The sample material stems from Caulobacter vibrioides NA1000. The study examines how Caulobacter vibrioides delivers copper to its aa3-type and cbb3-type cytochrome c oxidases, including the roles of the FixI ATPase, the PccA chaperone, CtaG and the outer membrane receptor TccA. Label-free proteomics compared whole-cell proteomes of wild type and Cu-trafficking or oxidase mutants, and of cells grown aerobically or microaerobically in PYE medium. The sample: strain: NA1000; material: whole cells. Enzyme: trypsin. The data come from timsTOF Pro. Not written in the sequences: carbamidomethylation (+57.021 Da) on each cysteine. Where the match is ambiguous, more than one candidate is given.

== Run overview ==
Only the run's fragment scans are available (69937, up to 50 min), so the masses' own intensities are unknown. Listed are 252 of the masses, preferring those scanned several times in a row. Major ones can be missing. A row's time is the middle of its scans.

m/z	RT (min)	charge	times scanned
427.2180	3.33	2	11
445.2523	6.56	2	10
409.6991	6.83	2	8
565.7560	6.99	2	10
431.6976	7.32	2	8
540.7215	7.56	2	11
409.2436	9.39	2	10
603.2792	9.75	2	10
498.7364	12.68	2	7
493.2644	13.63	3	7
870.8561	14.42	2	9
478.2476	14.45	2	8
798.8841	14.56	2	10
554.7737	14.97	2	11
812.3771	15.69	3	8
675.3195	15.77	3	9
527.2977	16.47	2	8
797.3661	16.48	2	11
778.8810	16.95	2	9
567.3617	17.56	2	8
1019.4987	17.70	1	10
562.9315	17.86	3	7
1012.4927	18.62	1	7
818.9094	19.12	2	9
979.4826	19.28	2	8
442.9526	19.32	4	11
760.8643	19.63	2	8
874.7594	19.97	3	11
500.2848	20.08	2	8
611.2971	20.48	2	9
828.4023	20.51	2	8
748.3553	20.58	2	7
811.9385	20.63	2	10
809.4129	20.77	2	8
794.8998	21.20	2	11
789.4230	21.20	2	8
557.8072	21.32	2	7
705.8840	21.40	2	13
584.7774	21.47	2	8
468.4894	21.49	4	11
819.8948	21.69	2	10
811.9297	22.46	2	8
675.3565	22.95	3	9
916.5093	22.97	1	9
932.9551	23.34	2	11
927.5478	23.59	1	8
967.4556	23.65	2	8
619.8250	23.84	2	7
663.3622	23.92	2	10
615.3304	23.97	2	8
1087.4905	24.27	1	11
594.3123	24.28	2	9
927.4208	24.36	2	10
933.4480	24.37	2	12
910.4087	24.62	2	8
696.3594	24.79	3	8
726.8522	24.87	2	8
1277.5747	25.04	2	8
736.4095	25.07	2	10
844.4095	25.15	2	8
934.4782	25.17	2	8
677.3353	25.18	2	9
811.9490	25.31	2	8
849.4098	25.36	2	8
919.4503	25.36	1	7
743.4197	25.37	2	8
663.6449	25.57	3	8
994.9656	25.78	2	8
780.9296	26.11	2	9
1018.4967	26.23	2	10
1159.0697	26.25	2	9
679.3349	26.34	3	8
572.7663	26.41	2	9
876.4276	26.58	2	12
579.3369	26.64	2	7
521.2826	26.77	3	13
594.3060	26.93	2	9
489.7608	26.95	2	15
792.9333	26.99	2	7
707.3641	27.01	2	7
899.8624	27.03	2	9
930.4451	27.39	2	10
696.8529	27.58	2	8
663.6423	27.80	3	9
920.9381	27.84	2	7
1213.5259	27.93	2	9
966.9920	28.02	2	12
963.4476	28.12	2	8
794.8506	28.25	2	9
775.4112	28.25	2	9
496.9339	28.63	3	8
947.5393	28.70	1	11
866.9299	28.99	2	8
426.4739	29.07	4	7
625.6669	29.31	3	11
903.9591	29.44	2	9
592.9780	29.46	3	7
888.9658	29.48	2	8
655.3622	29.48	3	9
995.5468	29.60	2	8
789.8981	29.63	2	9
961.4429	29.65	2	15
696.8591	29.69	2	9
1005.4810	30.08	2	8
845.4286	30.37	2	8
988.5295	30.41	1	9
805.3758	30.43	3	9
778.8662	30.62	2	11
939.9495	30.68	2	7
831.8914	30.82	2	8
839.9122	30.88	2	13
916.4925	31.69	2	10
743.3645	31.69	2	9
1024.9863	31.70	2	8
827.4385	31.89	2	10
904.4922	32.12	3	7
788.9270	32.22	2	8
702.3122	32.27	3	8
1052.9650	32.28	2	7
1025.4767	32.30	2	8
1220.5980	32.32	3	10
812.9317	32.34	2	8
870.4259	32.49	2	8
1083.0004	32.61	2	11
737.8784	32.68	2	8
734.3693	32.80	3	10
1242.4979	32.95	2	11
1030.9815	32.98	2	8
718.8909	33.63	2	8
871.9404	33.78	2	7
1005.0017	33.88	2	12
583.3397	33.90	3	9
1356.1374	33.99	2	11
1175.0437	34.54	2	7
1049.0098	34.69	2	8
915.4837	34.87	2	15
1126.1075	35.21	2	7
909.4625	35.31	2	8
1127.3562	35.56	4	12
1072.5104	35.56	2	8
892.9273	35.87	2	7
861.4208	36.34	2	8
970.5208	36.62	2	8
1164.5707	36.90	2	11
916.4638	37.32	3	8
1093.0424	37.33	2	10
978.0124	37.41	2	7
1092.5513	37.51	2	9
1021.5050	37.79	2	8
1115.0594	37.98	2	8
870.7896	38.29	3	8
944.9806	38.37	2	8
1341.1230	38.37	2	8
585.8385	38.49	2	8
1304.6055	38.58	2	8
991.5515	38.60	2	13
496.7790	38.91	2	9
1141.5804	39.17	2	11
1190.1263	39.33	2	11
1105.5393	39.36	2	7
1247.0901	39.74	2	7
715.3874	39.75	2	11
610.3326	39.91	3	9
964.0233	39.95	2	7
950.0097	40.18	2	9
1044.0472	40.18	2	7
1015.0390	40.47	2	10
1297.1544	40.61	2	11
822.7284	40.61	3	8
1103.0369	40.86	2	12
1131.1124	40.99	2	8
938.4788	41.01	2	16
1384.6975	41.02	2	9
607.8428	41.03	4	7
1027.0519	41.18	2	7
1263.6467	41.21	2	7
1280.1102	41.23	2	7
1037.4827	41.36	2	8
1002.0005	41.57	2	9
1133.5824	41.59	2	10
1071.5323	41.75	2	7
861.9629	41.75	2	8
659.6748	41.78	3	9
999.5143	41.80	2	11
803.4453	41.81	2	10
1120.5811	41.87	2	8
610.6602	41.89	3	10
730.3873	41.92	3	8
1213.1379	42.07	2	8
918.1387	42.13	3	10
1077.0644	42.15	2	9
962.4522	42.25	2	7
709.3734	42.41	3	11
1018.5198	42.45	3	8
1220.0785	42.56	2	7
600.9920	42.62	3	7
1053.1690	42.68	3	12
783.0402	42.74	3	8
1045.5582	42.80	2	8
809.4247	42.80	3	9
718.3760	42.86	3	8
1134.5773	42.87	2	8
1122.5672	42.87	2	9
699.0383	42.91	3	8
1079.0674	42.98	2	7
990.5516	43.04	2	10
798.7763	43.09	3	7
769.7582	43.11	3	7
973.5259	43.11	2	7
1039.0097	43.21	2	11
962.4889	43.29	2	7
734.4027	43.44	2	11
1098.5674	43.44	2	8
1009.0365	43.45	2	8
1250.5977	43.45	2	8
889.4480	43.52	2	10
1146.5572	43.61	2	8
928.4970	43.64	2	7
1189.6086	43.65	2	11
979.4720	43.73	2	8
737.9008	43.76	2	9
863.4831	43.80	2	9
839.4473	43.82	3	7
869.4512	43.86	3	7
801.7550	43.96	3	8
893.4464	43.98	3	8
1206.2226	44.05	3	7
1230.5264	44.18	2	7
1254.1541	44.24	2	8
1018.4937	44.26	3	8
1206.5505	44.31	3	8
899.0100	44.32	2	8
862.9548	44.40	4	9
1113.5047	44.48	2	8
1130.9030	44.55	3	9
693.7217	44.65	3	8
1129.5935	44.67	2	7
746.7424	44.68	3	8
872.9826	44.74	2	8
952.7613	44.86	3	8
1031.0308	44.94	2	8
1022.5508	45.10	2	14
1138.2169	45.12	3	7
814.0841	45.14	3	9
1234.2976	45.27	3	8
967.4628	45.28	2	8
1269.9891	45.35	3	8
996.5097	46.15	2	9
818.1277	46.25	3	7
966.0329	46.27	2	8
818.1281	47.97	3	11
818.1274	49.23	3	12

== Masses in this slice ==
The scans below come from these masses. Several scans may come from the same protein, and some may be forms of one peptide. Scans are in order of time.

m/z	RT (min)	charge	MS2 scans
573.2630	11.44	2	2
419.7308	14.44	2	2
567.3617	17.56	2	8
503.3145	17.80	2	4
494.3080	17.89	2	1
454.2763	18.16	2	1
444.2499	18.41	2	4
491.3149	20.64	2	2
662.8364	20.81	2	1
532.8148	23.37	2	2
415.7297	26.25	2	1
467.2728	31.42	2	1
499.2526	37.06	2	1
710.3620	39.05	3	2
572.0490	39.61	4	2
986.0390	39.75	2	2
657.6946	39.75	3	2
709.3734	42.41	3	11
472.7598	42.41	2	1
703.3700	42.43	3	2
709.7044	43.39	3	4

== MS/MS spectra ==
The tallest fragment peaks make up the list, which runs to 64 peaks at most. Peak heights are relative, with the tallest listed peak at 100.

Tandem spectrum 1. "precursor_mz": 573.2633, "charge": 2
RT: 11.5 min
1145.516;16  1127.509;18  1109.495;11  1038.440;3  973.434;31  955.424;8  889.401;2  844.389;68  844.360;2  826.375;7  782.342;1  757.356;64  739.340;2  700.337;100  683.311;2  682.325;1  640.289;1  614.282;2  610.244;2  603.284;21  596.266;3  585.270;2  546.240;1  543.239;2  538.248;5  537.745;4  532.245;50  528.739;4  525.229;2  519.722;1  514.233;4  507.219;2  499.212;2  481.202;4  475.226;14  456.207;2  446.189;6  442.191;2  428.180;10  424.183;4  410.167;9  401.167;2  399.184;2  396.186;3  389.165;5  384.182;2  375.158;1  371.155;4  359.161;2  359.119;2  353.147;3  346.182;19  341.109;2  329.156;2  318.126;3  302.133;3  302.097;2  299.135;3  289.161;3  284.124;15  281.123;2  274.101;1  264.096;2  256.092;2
Plausible peptides:
1. ATESGPAGEGGGR 99%
Peak labels:
  289.16 y3
  346.18 y4
  475.23 y5
  532.25 y6
  603.28 y7
  700.34 y8
  757.36 y9
  844.39 y10
  973.43 y11
  537.75 y12 2+
  302.13 b3
  389.17 b4
  446.19 b5
  543.24 b6
  614.28 b7
  329.16 y4-NH3
  514.23 y6-H2O
  585.27 y7-H2O
  682.33 y8-H2O
  683.31 y8-NH3
  739.34 y9-H2O
  826.38 y10-H2O
  955.42 y11-H2O
  528.74 y12-H2O 2+
  284.12 b3-H2O
  371.16 b4-H2O
  428.18 b5-H2O
  525.23 b6-H2O
  596.27 b7-H2O
  1145.52 parent
  256.09 internal ESG-H2O
  274.10 internal ESG
  318.13 internal TES
  538.25 y12 2+ isotope

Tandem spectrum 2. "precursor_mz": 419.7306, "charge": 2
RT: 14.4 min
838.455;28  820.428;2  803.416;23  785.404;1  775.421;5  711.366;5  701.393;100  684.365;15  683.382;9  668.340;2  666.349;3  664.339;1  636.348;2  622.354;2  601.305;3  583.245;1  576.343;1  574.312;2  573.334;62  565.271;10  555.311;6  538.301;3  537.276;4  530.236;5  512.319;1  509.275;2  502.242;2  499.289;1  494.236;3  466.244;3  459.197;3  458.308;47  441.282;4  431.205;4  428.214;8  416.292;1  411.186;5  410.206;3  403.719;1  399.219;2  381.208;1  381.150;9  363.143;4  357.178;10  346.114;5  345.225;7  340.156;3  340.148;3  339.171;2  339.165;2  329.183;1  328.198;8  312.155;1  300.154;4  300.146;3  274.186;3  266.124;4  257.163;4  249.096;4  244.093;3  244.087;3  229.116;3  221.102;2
Plausible peptides:
1. HQDLAVR 99%
Peak labels:
  274.19 y2
  345.23 y3
  458.31 y4
  573.33 y5
  701.39 y6
  266.12 b2
  381.15 b3
  494.24 b4
  565.27 b5
  664.34 b6
  257.16 y2-NH3
  328.20 y3-NH3
  441.28 y4-NH3
  683.38 y6-H2O
  684.37 y6-NH3
  249.10 b2-NH3
  363.14 b3-H2O
  537.28 a5
  636.35 a6
  838.46 parent
  229.12 internal DL
  244.09 internal QD
  300.15 internal DLA
  357.18 internal QDL
  428.21 internal QDLA

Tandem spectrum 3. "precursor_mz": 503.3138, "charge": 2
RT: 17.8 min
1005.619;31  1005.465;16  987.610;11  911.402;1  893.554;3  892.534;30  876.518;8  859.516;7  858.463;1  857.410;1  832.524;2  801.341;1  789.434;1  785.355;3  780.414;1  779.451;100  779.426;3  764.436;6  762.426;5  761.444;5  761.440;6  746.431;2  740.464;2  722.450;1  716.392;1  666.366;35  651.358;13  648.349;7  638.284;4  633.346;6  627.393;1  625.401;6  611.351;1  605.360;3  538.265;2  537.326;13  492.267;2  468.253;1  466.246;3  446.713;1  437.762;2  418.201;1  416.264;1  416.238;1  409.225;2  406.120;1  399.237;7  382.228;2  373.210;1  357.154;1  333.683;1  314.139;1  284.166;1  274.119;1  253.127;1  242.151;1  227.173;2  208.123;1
Plausible peptides:
1. IIIERPHK 99%
Peak labels:
  537.33 y4
  666.37 y5
  333.68 y5 2+
  779.45 y6
  892.53 y7
  227.17 b2
  625.40 b5
  722.45 b6
  859.52 b7
  648.35 y5-H2O
  761.44 y6-H2O
  762.43 y6-NH3
  437.76 y7-H2O 2+
  1005.62 parent
  399.24 internal IER

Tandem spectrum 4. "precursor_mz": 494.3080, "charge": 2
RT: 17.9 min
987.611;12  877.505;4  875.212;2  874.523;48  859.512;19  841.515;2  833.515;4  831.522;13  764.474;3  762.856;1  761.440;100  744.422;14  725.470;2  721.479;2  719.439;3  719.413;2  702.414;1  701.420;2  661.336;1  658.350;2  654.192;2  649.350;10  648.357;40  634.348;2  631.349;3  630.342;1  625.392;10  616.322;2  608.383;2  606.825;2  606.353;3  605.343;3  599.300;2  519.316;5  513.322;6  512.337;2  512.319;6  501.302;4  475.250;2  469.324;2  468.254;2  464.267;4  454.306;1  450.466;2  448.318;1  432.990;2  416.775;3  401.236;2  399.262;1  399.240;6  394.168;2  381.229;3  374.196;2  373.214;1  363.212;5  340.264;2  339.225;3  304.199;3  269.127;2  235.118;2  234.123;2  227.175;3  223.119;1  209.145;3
Plausible peptides: no confident match

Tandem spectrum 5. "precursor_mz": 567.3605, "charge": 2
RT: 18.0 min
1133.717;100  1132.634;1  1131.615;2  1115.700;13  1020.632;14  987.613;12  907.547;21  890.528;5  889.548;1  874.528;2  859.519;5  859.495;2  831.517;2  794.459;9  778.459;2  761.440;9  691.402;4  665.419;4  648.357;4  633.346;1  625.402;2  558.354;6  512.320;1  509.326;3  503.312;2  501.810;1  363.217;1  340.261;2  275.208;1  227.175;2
Against scan 3, the neutral mass is about 128.09 Da heavier. Shared peaks include that scan's b2, b5 and b7. Moved by the same mass: that scan's y4 to 665.42 (y5 here), y5 to 794.46 (y6 here), y6 to 907.55 (y7 here), y7 to 1020.63 (y8 here).
Plausible peptides:
1. IIIERPHKK 99%
Peak labels:
  275.21 y2
  509.33 y4
  665.42 y5
  794.46 y6
  907.55 y7
  1020.63 y8
  227.18 b2
  340.26 b3
  625.40 b5
  859.52 b7
  987.61 b8
  889.55 y7-H2O
  890.53 y7-NH3
  501.81 y8-H2O 2+
  831.52 a7
  558.35 parent-H2O 2+
  1133.72 parent
  512.32 internal IIER

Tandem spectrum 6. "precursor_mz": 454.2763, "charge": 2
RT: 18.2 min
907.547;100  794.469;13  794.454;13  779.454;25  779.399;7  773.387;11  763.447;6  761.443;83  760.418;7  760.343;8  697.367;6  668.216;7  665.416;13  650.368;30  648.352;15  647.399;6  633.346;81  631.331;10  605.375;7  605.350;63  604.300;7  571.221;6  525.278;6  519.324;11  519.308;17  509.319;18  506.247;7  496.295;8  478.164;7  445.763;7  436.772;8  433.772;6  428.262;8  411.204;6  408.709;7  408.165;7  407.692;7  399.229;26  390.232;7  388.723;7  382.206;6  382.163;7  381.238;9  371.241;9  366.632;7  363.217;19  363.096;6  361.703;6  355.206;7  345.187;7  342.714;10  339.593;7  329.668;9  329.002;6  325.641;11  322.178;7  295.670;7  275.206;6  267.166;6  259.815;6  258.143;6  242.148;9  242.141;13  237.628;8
Compared with scan 5, this peptide measures about 226.17 Da lighter. Shared peaks include scan 5's y2, y4, y5 and y6. Shifted by that mass: that scan's b5 to 399.23 (b3 here), b7 to 633.35 (b5 here), b8 to 761.44 (b6 here).
Plausible peptides:
1. IERPHKK 99%
Peak labels:
  275.21 y2
  509.32 y4
  665.42 y5
  794.47 y6
  399.23 b3
  496.30 b4
  633.35 b5
  761.44 b6
  388.72 y6-H2O 2+
  382.21 b3-NH3
  371.24 a3
  605.35 a5
  445.76 parent-NH3 2+
  907.55 parent

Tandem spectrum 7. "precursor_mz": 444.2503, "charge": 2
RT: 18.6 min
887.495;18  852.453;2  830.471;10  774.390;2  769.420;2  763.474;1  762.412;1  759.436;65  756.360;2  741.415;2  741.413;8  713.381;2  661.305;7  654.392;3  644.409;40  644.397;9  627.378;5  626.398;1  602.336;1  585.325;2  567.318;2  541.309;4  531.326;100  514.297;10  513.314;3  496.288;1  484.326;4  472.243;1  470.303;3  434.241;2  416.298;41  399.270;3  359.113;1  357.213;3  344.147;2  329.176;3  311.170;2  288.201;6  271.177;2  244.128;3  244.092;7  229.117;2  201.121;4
Plausible peptides:
1. GADIDKLR 99%
Peak labels:
  288.20 y2
  416.30 y3
  531.33 y4
  644.41 y5
  759.44 y6
  830.47 y7
  244.09 b3
  713.38 b7
  271.18 y2-NH3
  399.27 y3-NH3
  513.31 y4-H2O
  514.30 y4-NH3
  626.40 y5-H2O
  627.38 y5-NH3
  887.50 parent
  201.12 internal DI-CO
  229.12 internal DI
  244.13 internal DK
  344.15 internal DID
  357.21 internal IDK
  472.24 internal DIDK

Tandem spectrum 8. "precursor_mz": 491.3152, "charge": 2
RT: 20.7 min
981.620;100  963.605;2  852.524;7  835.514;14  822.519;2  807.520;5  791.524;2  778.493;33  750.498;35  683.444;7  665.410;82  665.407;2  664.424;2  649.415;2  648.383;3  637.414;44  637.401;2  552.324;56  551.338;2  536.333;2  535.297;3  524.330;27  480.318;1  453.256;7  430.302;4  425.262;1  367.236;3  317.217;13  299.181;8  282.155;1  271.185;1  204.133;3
Plausible peptides:
1. AARPGVIIGK 99%
Peak labels:
  204.13 y2
  317.22 y3
  430.30 y4
  683.44 y7
  299.18 b3
  453.26 b5
  552.32 b6
  665.41 b7
  778.49 b8
  835.51 b9
  822.52 y8-NH3
  282.16 b3-NH3
  535.30 b6-NH3
  648.38 b7-NH3
  271.19 a3
  425.26 a5
  524.33 a6
  637.41 a7
  750.50 a8
  807.52 a9
  981.62 parent
  367.24 internal PGVI
  480.32 internal PGVII

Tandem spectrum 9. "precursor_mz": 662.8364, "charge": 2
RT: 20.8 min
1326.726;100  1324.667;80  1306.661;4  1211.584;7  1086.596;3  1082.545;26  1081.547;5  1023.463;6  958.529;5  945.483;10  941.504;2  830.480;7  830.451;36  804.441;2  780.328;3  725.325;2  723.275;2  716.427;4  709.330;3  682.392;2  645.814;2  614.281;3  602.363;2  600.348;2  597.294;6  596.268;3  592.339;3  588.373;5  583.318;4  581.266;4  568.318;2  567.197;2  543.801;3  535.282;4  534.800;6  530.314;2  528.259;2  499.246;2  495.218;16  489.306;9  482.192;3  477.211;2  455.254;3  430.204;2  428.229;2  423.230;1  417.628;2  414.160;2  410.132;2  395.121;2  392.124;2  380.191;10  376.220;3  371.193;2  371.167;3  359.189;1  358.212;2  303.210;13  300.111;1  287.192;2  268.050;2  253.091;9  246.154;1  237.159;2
Plausible peptides:
1. LEHDPMALDKR 99%
Peak labels:
  303.21 y2
  602.36 y5
  830.45 y7
  945.48 y8
  1082.55 y9
  1211.58 y10
  380.19 b3
  495.22 b4
  597.29 y10-H2O 2+
  477.21 b4-H2O
  1324.67 parent

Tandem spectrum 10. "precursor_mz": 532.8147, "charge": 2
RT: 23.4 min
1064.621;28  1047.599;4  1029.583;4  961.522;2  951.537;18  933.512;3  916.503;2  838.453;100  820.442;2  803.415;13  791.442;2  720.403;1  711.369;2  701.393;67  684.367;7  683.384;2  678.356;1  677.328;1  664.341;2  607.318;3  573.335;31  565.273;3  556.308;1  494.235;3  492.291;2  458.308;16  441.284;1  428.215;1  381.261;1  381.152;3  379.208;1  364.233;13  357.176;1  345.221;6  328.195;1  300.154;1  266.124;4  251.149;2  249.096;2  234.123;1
Against scan 2, the neutral mass is about 226.17 Da heavier. Shared peaks include scan 2's y3, y4, y5 and y6. Shifted by that mass: scan 2's b2 to 492.29 (b4 here), b3 to 607.32 (b5 here), b4 to 720.40 (b6 here), b5 to 791.44 (b7 here).
Plausible peptides:
1. LLHQDLAVR 99%
Peak labels:
  345.22 y3
  458.31 y4
  573.34 y5
  701.39 y6
  838.45 y7
  951.54 y8
  364.23 b3
  492.29 b4
  607.32 b5
  720.40 b6
  791.44 b7
  328.20 y3-NH3
  441.28 y4-NH3
  556.31 y5-NH3
  683.38 y6-H2O
  684.37 y6-NH3
  820.44 y7-H2O
  1064.62 parent
  251.15 internal LH
  266.12 internal HQ
  300.15 internal DLA
  357.18 internal QDL
  379.21 internal LHQ
  381.15 internal HQD
  428.22 internal QDLA
  494.24 internal LHQD

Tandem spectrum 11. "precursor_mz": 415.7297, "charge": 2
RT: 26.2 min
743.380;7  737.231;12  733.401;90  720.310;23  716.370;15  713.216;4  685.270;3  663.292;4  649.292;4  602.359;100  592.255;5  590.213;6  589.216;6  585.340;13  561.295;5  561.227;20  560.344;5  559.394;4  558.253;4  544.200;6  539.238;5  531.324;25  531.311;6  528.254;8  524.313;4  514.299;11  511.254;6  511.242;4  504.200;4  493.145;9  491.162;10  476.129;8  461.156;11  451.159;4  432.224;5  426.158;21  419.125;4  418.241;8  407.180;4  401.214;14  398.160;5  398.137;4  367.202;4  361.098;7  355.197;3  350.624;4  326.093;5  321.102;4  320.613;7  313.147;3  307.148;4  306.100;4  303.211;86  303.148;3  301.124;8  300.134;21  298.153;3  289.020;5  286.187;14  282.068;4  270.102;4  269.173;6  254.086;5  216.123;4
Plausible peptides:
1. PMALDKR 98%
Peak labels:
  303.21 y2
  418.24 y3
  531.32 y4
  602.36 y5
  733.40 y6
  367.20 y6 2+
  300.13 b3
  528.25 b5
  286.19 y2-NH3
  401.21 y3-NH3
  514.30 y4-NH3
  585.34 y5-NH3
  716.37 y6-NH3

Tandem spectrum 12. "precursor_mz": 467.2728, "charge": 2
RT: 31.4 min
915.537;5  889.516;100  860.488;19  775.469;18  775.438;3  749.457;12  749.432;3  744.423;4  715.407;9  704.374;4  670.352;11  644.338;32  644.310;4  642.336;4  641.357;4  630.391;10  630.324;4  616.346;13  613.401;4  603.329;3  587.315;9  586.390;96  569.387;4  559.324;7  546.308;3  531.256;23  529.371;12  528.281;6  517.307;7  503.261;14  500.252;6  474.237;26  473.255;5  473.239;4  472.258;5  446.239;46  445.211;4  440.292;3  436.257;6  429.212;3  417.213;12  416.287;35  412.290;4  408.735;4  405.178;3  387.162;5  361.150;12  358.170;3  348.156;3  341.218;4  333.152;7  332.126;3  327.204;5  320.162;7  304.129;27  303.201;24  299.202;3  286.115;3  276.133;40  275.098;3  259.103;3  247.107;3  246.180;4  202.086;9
Plausible peptides:
1. T(-h2o)TYGIIGVK 45%
2. TT(-h2o)YGIIGVK 45%
The peaks do not settle the modification site.
Peak labels, taking the likeliest candidate:
  246.18 y2
  303.20 y3
  416.29 y4
  529.37 y5
  586.39 y6
  749.46 y7
  348.16 b3
  405.18 b4
  387.16 b4-H2O
  500.25 b5-H2O
  670.35 b7-H2O
  320.16 a3
  341.22 internal GIIG

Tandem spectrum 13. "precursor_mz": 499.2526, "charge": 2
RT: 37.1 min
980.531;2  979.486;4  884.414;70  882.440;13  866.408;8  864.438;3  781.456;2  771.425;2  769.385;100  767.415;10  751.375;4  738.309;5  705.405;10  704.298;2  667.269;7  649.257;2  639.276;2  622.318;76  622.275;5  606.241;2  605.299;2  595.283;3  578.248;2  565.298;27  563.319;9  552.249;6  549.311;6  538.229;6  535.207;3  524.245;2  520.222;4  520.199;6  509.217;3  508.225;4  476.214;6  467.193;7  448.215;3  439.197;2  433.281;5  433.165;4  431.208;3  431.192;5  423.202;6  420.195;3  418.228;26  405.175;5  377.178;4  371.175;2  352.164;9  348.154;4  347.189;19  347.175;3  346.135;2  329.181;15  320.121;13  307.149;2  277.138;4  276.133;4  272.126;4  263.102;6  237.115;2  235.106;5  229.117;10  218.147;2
Plausible peptides:
1. IDFGFAEAK 99%
Peak labels:
  218.15 y2
  347.19 y3
  418.23 y4
  565.30 y5
  622.32 y6
  769.39 y7
  884.41 y8
  229.12 b2
  329.18 y3-H2O
  751.38 y7-H2O
  866.41 y8-H2O
  235.11 internal DF-CO
  263.10 internal DF
  276.13 internal GFA
  320.12 internal DFG
  348.15 internal FAE
  352.16 internal FGF
  405.18 internal GFAE
  423.20 internal FGFA
  467.19 internal DFGF

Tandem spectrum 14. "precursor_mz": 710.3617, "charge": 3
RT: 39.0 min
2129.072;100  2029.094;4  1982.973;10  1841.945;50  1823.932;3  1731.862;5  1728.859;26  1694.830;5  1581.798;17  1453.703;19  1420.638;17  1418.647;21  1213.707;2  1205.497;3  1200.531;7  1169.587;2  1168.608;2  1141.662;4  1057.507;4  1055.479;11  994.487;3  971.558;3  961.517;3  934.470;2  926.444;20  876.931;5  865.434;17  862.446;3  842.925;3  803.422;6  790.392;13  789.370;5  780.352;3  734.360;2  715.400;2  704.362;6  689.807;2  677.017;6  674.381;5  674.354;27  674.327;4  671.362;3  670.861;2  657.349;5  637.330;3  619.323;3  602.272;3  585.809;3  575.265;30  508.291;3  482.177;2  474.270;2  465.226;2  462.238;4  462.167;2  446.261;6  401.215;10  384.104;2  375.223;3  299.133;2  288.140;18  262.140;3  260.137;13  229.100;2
Plausible peptides:
1. TWIFKGEVLEHDPMALDK 99%
Peak labels:
  262.14 y2
  375.22 y3
  446.26 y4
  674.35 y6
  789.37 y7
  926.44 y8
  1055.48 y9
  1453.70 y13
  1581.80 y14
  1728.86 y15
  1841.95 y16
  288.14 b2
  401.22 b3
  862.45 b7
  961.52 b8
  670.86 b11 2+
  934.47 b16 2+
  1982.97 b17
  1823.93 y16-H2O
  715.40 b6-H2O
  260.14 a2
  704.36 parent-H2O 3+
  2129.07 parent
  229.10 internal PM
  462.24 internal FKGE
  671.36 b11 2+ isotope

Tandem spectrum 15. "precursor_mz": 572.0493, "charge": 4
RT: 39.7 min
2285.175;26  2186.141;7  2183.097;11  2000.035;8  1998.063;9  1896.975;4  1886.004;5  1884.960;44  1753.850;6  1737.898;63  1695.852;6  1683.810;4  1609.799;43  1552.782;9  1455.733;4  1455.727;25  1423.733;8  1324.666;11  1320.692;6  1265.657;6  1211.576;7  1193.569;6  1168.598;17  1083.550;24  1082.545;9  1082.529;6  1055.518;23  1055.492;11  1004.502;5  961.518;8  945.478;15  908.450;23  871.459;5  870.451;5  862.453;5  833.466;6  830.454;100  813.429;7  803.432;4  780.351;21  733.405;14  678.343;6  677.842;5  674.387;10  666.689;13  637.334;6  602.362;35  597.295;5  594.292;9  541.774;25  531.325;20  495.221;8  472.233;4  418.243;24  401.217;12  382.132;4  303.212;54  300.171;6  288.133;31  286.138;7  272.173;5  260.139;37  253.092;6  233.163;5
Against scan 14, the neutral mass is about 156.10 Da heavier. Recurring here: scan 14's b2, b3, b7 and b8. Shifted by that mass: scan 14's y2 to 418.24 (y3 here), y3 to 531.33 (y4 here), y4 to 602.36 (y5 here), y6 to 830.45 (y7 here), y7 to 945.48 (y8 here).
Plausible peptides:
1. TWIFKGEVLEHDPMALDKR 99%
Peak labels:
  303.21 y2
  418.24 y3
  531.33 y4
  602.36 y5
  830.45 y7
  945.48 y8
  1082.55 y9
  541.77 y9 2+
  1211.58 y10
  1324.67 y11
  1423.73 y12
  1609.80 y14
  1737.90 y15
  1884.96 y16
  1998.06 y17
  666.69 y17 3+
  288.13 b2
  401.22 b3
  733.41 b6
  862.45 b7
  961.52 b8
  1455.73 b12
  1552.78 b13
  1683.81 b14
  813.43 y7-NH3
  1193.57 y10-H2O
  597.30 y10-H2O 2+
  1083.55 y18-H2O 2+
  260.14 a2
  2285.18 parent
  253.09 internal HD
  286.14 internal GEV
  300.17 internal WI
  382.13 internal EHD
  495.22 internal LEHD

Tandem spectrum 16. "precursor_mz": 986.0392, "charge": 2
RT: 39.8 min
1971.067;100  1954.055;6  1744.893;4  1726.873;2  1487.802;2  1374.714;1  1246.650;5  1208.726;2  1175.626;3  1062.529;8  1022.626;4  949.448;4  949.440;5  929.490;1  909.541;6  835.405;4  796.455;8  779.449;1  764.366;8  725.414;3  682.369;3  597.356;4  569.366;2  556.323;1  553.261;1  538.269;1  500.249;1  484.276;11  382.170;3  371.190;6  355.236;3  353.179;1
Plausible peptides:
1. LIQEIQAIINAPERPEH 99%
Peak labels:
  382.17 y3
  538.27 y4
  764.37 y6
  835.41 y7
  949.45 y8
  1062.53 y9
  1175.63 y10
  1246.65 y11
  1374.71 y12
  1487.80 y13
  1744.89 y15
  929.49 y16 2+
  355.24 b3
  484.28 b4
  597.36 b5
  725.41 b6
  796.46 b7
  909.54 b8
  1022.63 b9
  1726.87 y15-H2O
  569.37 a5
  1971.07 parent
  353.18 internal IQE-H2O
  371.19 internal IQE

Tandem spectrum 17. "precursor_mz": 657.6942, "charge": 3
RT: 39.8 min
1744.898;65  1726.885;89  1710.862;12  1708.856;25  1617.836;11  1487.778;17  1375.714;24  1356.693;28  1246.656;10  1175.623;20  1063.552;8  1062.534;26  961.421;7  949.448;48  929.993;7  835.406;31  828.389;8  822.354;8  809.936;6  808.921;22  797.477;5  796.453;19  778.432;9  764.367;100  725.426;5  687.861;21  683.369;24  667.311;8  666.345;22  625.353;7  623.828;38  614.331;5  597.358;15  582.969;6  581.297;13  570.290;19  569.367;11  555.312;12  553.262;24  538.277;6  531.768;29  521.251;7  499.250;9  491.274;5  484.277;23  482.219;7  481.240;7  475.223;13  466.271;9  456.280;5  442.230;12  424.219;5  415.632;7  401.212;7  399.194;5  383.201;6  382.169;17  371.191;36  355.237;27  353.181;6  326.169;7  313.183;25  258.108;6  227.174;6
The same neutral mass as scan 16, in a different charge state and at about the same time. The peaks in common include that scan's y6, y7, y8, y9, y10, y11, y13 and y15.
Plausible peptides:
1. LIQEIQAIINAPERPEH 99%
Peak labels:
  382.17 y3
  538.28 y4
  667.31 y5
  764.37 y6
  835.41 y7
  949.45 y8
  475.22 y8 2+
  1062.53 y9
  531.77 y9 2+
  1175.62 y10
  1246.66 y11
  623.83 y11 2+
  687.86 y12 2+
  1487.78 y13
  808.92 y14 2+
  1744.90 y15
  227.17 b2
  355.24 b3
  484.28 b4
  597.36 b5
  725.43 b6
  796.45 b7
  521.25 y4-NH3
  1356.69 y12-H2O
  1726.89 y15-H2O
  466.27 b4-H2O
  778.43 b7-H2O
  456.28 a4
  569.37 a5
  258.11 internal QE
  353.18 internal IQE-H2O
  371.19 internal IQE
  383.20 internal PER
  442.23 internal EIQA
  499.25 internal QEIQ

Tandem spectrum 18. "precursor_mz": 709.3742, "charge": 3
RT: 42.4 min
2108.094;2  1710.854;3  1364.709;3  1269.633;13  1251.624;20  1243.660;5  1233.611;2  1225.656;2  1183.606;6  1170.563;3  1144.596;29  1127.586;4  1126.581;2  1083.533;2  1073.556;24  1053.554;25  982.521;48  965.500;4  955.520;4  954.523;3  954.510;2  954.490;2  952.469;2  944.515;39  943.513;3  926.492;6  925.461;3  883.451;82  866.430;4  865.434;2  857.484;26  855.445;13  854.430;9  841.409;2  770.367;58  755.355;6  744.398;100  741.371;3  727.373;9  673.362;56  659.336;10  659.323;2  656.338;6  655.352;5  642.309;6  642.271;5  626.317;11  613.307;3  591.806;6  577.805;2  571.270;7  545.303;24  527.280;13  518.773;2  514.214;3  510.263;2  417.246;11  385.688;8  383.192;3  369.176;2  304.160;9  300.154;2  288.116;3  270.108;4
Plausible peptides:
1. KPETDAQLVAESIAQQLER 99%
Peak labels:
  304.16 y2
  417.25 y3
  545.30 y4
  673.36 y5
  744.40 y6
  857.48 y7
  944.52 y8
  1073.56 y9
  1144.60 y10
  1243.66 y11
  571.27 b5
  642.31 b6
  770.37 b7
  385.69 b7 2+
  883.45 b8
  982.52 b9
  1053.55 b10
  527.28 b10 2+
  591.81 b11 2+
  1269.63 b12
  727.37 b14 2+
  855.45 b16 2+
  655.35 y5-H2O
  656.34 y5-NH3
  1126.58 y10-H2O
  1225.66 y11-H2O
  865.43 b8-H2O
  866.43 b8-NH3
  965.50 b9-NH3
  518.77 b10-NH3 2+
  1251.62 b12-H2O
  626.32 b12-H2O 2+
  1364.71 b13-H2O
  954.52 a9
  270.11 internal TDA-H2O
  288.12 internal TDA
  300.15 internal VAE
  514.21 internal PETDA
  642.27 internal PETDAQ
  955.52 a9 isotope

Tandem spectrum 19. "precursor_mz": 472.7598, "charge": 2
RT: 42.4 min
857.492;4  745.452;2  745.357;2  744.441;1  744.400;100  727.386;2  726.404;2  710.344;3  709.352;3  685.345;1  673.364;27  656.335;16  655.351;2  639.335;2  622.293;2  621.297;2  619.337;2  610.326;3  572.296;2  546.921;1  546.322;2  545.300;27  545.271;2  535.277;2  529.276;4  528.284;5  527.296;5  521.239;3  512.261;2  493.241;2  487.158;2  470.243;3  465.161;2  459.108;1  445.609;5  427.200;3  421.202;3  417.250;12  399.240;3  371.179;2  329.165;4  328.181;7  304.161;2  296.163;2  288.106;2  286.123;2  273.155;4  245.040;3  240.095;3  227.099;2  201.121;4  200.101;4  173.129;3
Against scan 18, this peptide measures about 1181.60 Da lighter. The peaks in common include scan 18's y2, y3, y4, y5, y6 and y7.
Plausible peptides:
1. SIAQQLER 99%
Peak labels:
  304.16 y2
  417.25 y3
  545.30 y4
  273.16 y4 2+
  673.36 y5
  744.40 y6
  857.49 y7
  201.12 b2
  528.28 b5
  399.24 y3-H2O
  527.30 y4-H2O
  655.35 y5-H2O
  656.34 y5-NH3
  328.18 y5-H2O 2+
  727.39 y6-NH3
  173.13 a2

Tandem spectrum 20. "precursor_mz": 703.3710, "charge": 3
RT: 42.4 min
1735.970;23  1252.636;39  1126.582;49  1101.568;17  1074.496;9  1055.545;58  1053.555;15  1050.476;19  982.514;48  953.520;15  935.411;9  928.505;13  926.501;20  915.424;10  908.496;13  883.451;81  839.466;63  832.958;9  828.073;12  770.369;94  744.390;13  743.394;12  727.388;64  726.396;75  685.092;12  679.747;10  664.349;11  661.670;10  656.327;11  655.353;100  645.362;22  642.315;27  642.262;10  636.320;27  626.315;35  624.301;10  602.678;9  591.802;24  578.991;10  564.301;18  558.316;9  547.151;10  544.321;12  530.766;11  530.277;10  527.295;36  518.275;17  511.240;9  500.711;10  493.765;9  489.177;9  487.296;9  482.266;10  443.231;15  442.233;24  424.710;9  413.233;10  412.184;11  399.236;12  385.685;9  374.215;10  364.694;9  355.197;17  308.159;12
Compared with scan 18, this peptide measures about 18.01 Da lighter. The peaks in common include scan 18's b6, b7, b7 2+, b8, b9, b10, b11 2+ and b14 2+. Shifted by that mass: that scan's y3 to 399.24, y4 to 527.30, y5 to 655.35, y6 to 726.40, y7 to 839.47.
Plausible peptides:
1. KPETDAQLVAESIAQQLE(-h2o)R 85%
Peak labels:
  399.24 y3
  527.30 y4
  655.35 y5
  726.40 y6
  839.47 y7
  926.50 y8
  1055.55 y9
  1126.58 y10
  355.20 b3
  642.32 b6
  770.37 b7
  385.69 b7 2+
  883.45 b8
  442.23 b8 2+
  982.51 b9
  1053.56 b10
  591.80 b11 2+
  727.39 b14 2+
  908.50 y8-H2O
  624.30 b6-H2O
  518.28 b10-H2O 2+
  626.32 b12-H2O 2+

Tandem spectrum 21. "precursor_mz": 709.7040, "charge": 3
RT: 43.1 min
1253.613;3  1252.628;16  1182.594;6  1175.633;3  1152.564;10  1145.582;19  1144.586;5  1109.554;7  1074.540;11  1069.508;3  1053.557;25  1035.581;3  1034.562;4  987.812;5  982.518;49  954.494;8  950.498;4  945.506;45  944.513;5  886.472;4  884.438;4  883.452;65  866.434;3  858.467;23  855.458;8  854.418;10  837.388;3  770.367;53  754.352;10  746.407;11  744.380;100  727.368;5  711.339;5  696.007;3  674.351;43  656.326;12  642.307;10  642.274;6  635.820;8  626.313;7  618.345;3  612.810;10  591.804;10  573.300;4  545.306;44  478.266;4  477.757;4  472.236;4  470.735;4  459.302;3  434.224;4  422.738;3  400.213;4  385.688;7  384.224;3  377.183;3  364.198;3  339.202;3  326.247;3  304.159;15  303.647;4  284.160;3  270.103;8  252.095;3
Relative to scan 18, the neutral mass is about 0.99 Da heavier. The peaks in common include scan 18's b7 2+, b8, b9, b10, b11 2+, b14 2+, y2 and y4. Moved by the same mass: scan 18's y5 to 674.35, y7 to 858.47, y8 to 945.51, y9 to 1074.54, y10 to 1145.58.
Plausible peptides:
1. KPETDAQLVAESIAQ(deam)QLER 98%
Peak labels:
  304.16 y2
  545.31 y4
  674.35 y5
  858.47 y7
  945.51 y8
  1074.54 y9
  1145.58 y10
  573.30 y10 2+
  642.31 b6
  770.37 b7
  385.69 b7 2+
  883.45 b8
  982.52 b9
  1053.56 b10
  1182.59 b11
  591.80 b11 2+
  727.37 b14 2+
  400.21 y3-NH3
  656.33 y5-H2O
  866.43 b8-NH3
  626.31 b12-H2O 2+
  855.46 a8
  642.27 internal PETDAQ

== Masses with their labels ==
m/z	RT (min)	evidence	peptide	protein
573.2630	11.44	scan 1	ATESGPAGEGGGR	rpsC
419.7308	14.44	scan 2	HQDLAVR	rpsC
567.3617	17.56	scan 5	IIIERPHKK	rpsC
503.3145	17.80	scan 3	IIIERPHK	rpsC
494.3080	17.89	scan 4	no label	-
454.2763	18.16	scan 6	IERPHKK	rpsC
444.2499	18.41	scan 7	GADIDKLR	rpsC
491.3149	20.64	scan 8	AARPGVIIGK	rpsC
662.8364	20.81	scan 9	LEHDPMALDKR	rpsC
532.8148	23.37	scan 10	LLHQDLAVR	rpsC
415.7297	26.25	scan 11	PMALDKR	rpsC
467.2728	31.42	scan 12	T(-h2o)TYGIIGVK (site uncertain)	rpsC
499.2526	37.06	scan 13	IDFGFAEAK	rpsC
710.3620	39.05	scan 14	TWIFKGEVLEHDPMALDK	rpsC
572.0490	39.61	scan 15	TWIFKGEVLEHDPMALDKR	rpsC
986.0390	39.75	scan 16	LIQEIQAIINAPERPEH	Uncharacterized protein (A0A0H3C3L3)
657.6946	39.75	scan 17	LIQEIQAIINAPERPEH	Uncharacterized protein (A0A0H3C3L3)
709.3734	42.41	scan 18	KPETDAQLVAESIAQQLER	rpsC
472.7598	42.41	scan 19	SIAQQLER	rpsC
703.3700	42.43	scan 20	KPETDAQLVAESIAQQLE(-h2o)R	rpsC
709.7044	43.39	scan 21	KPETDAQLVAESIAQ(deam)QLER	rpsC

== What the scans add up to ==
- Scans 1, 2, 3, 5, 6, 7, 8, 9, 10, 11, 12, 13, 14, 15, 18, 19, 20 and 21: 16 peptides of Small ribosomal subunit protein uS3 (rpsC, B8H4E0). These scans cover residues 32-40, 55-63, 70-79, 81-88, 108-126, 182-218 and 220-232 of its 250 residues.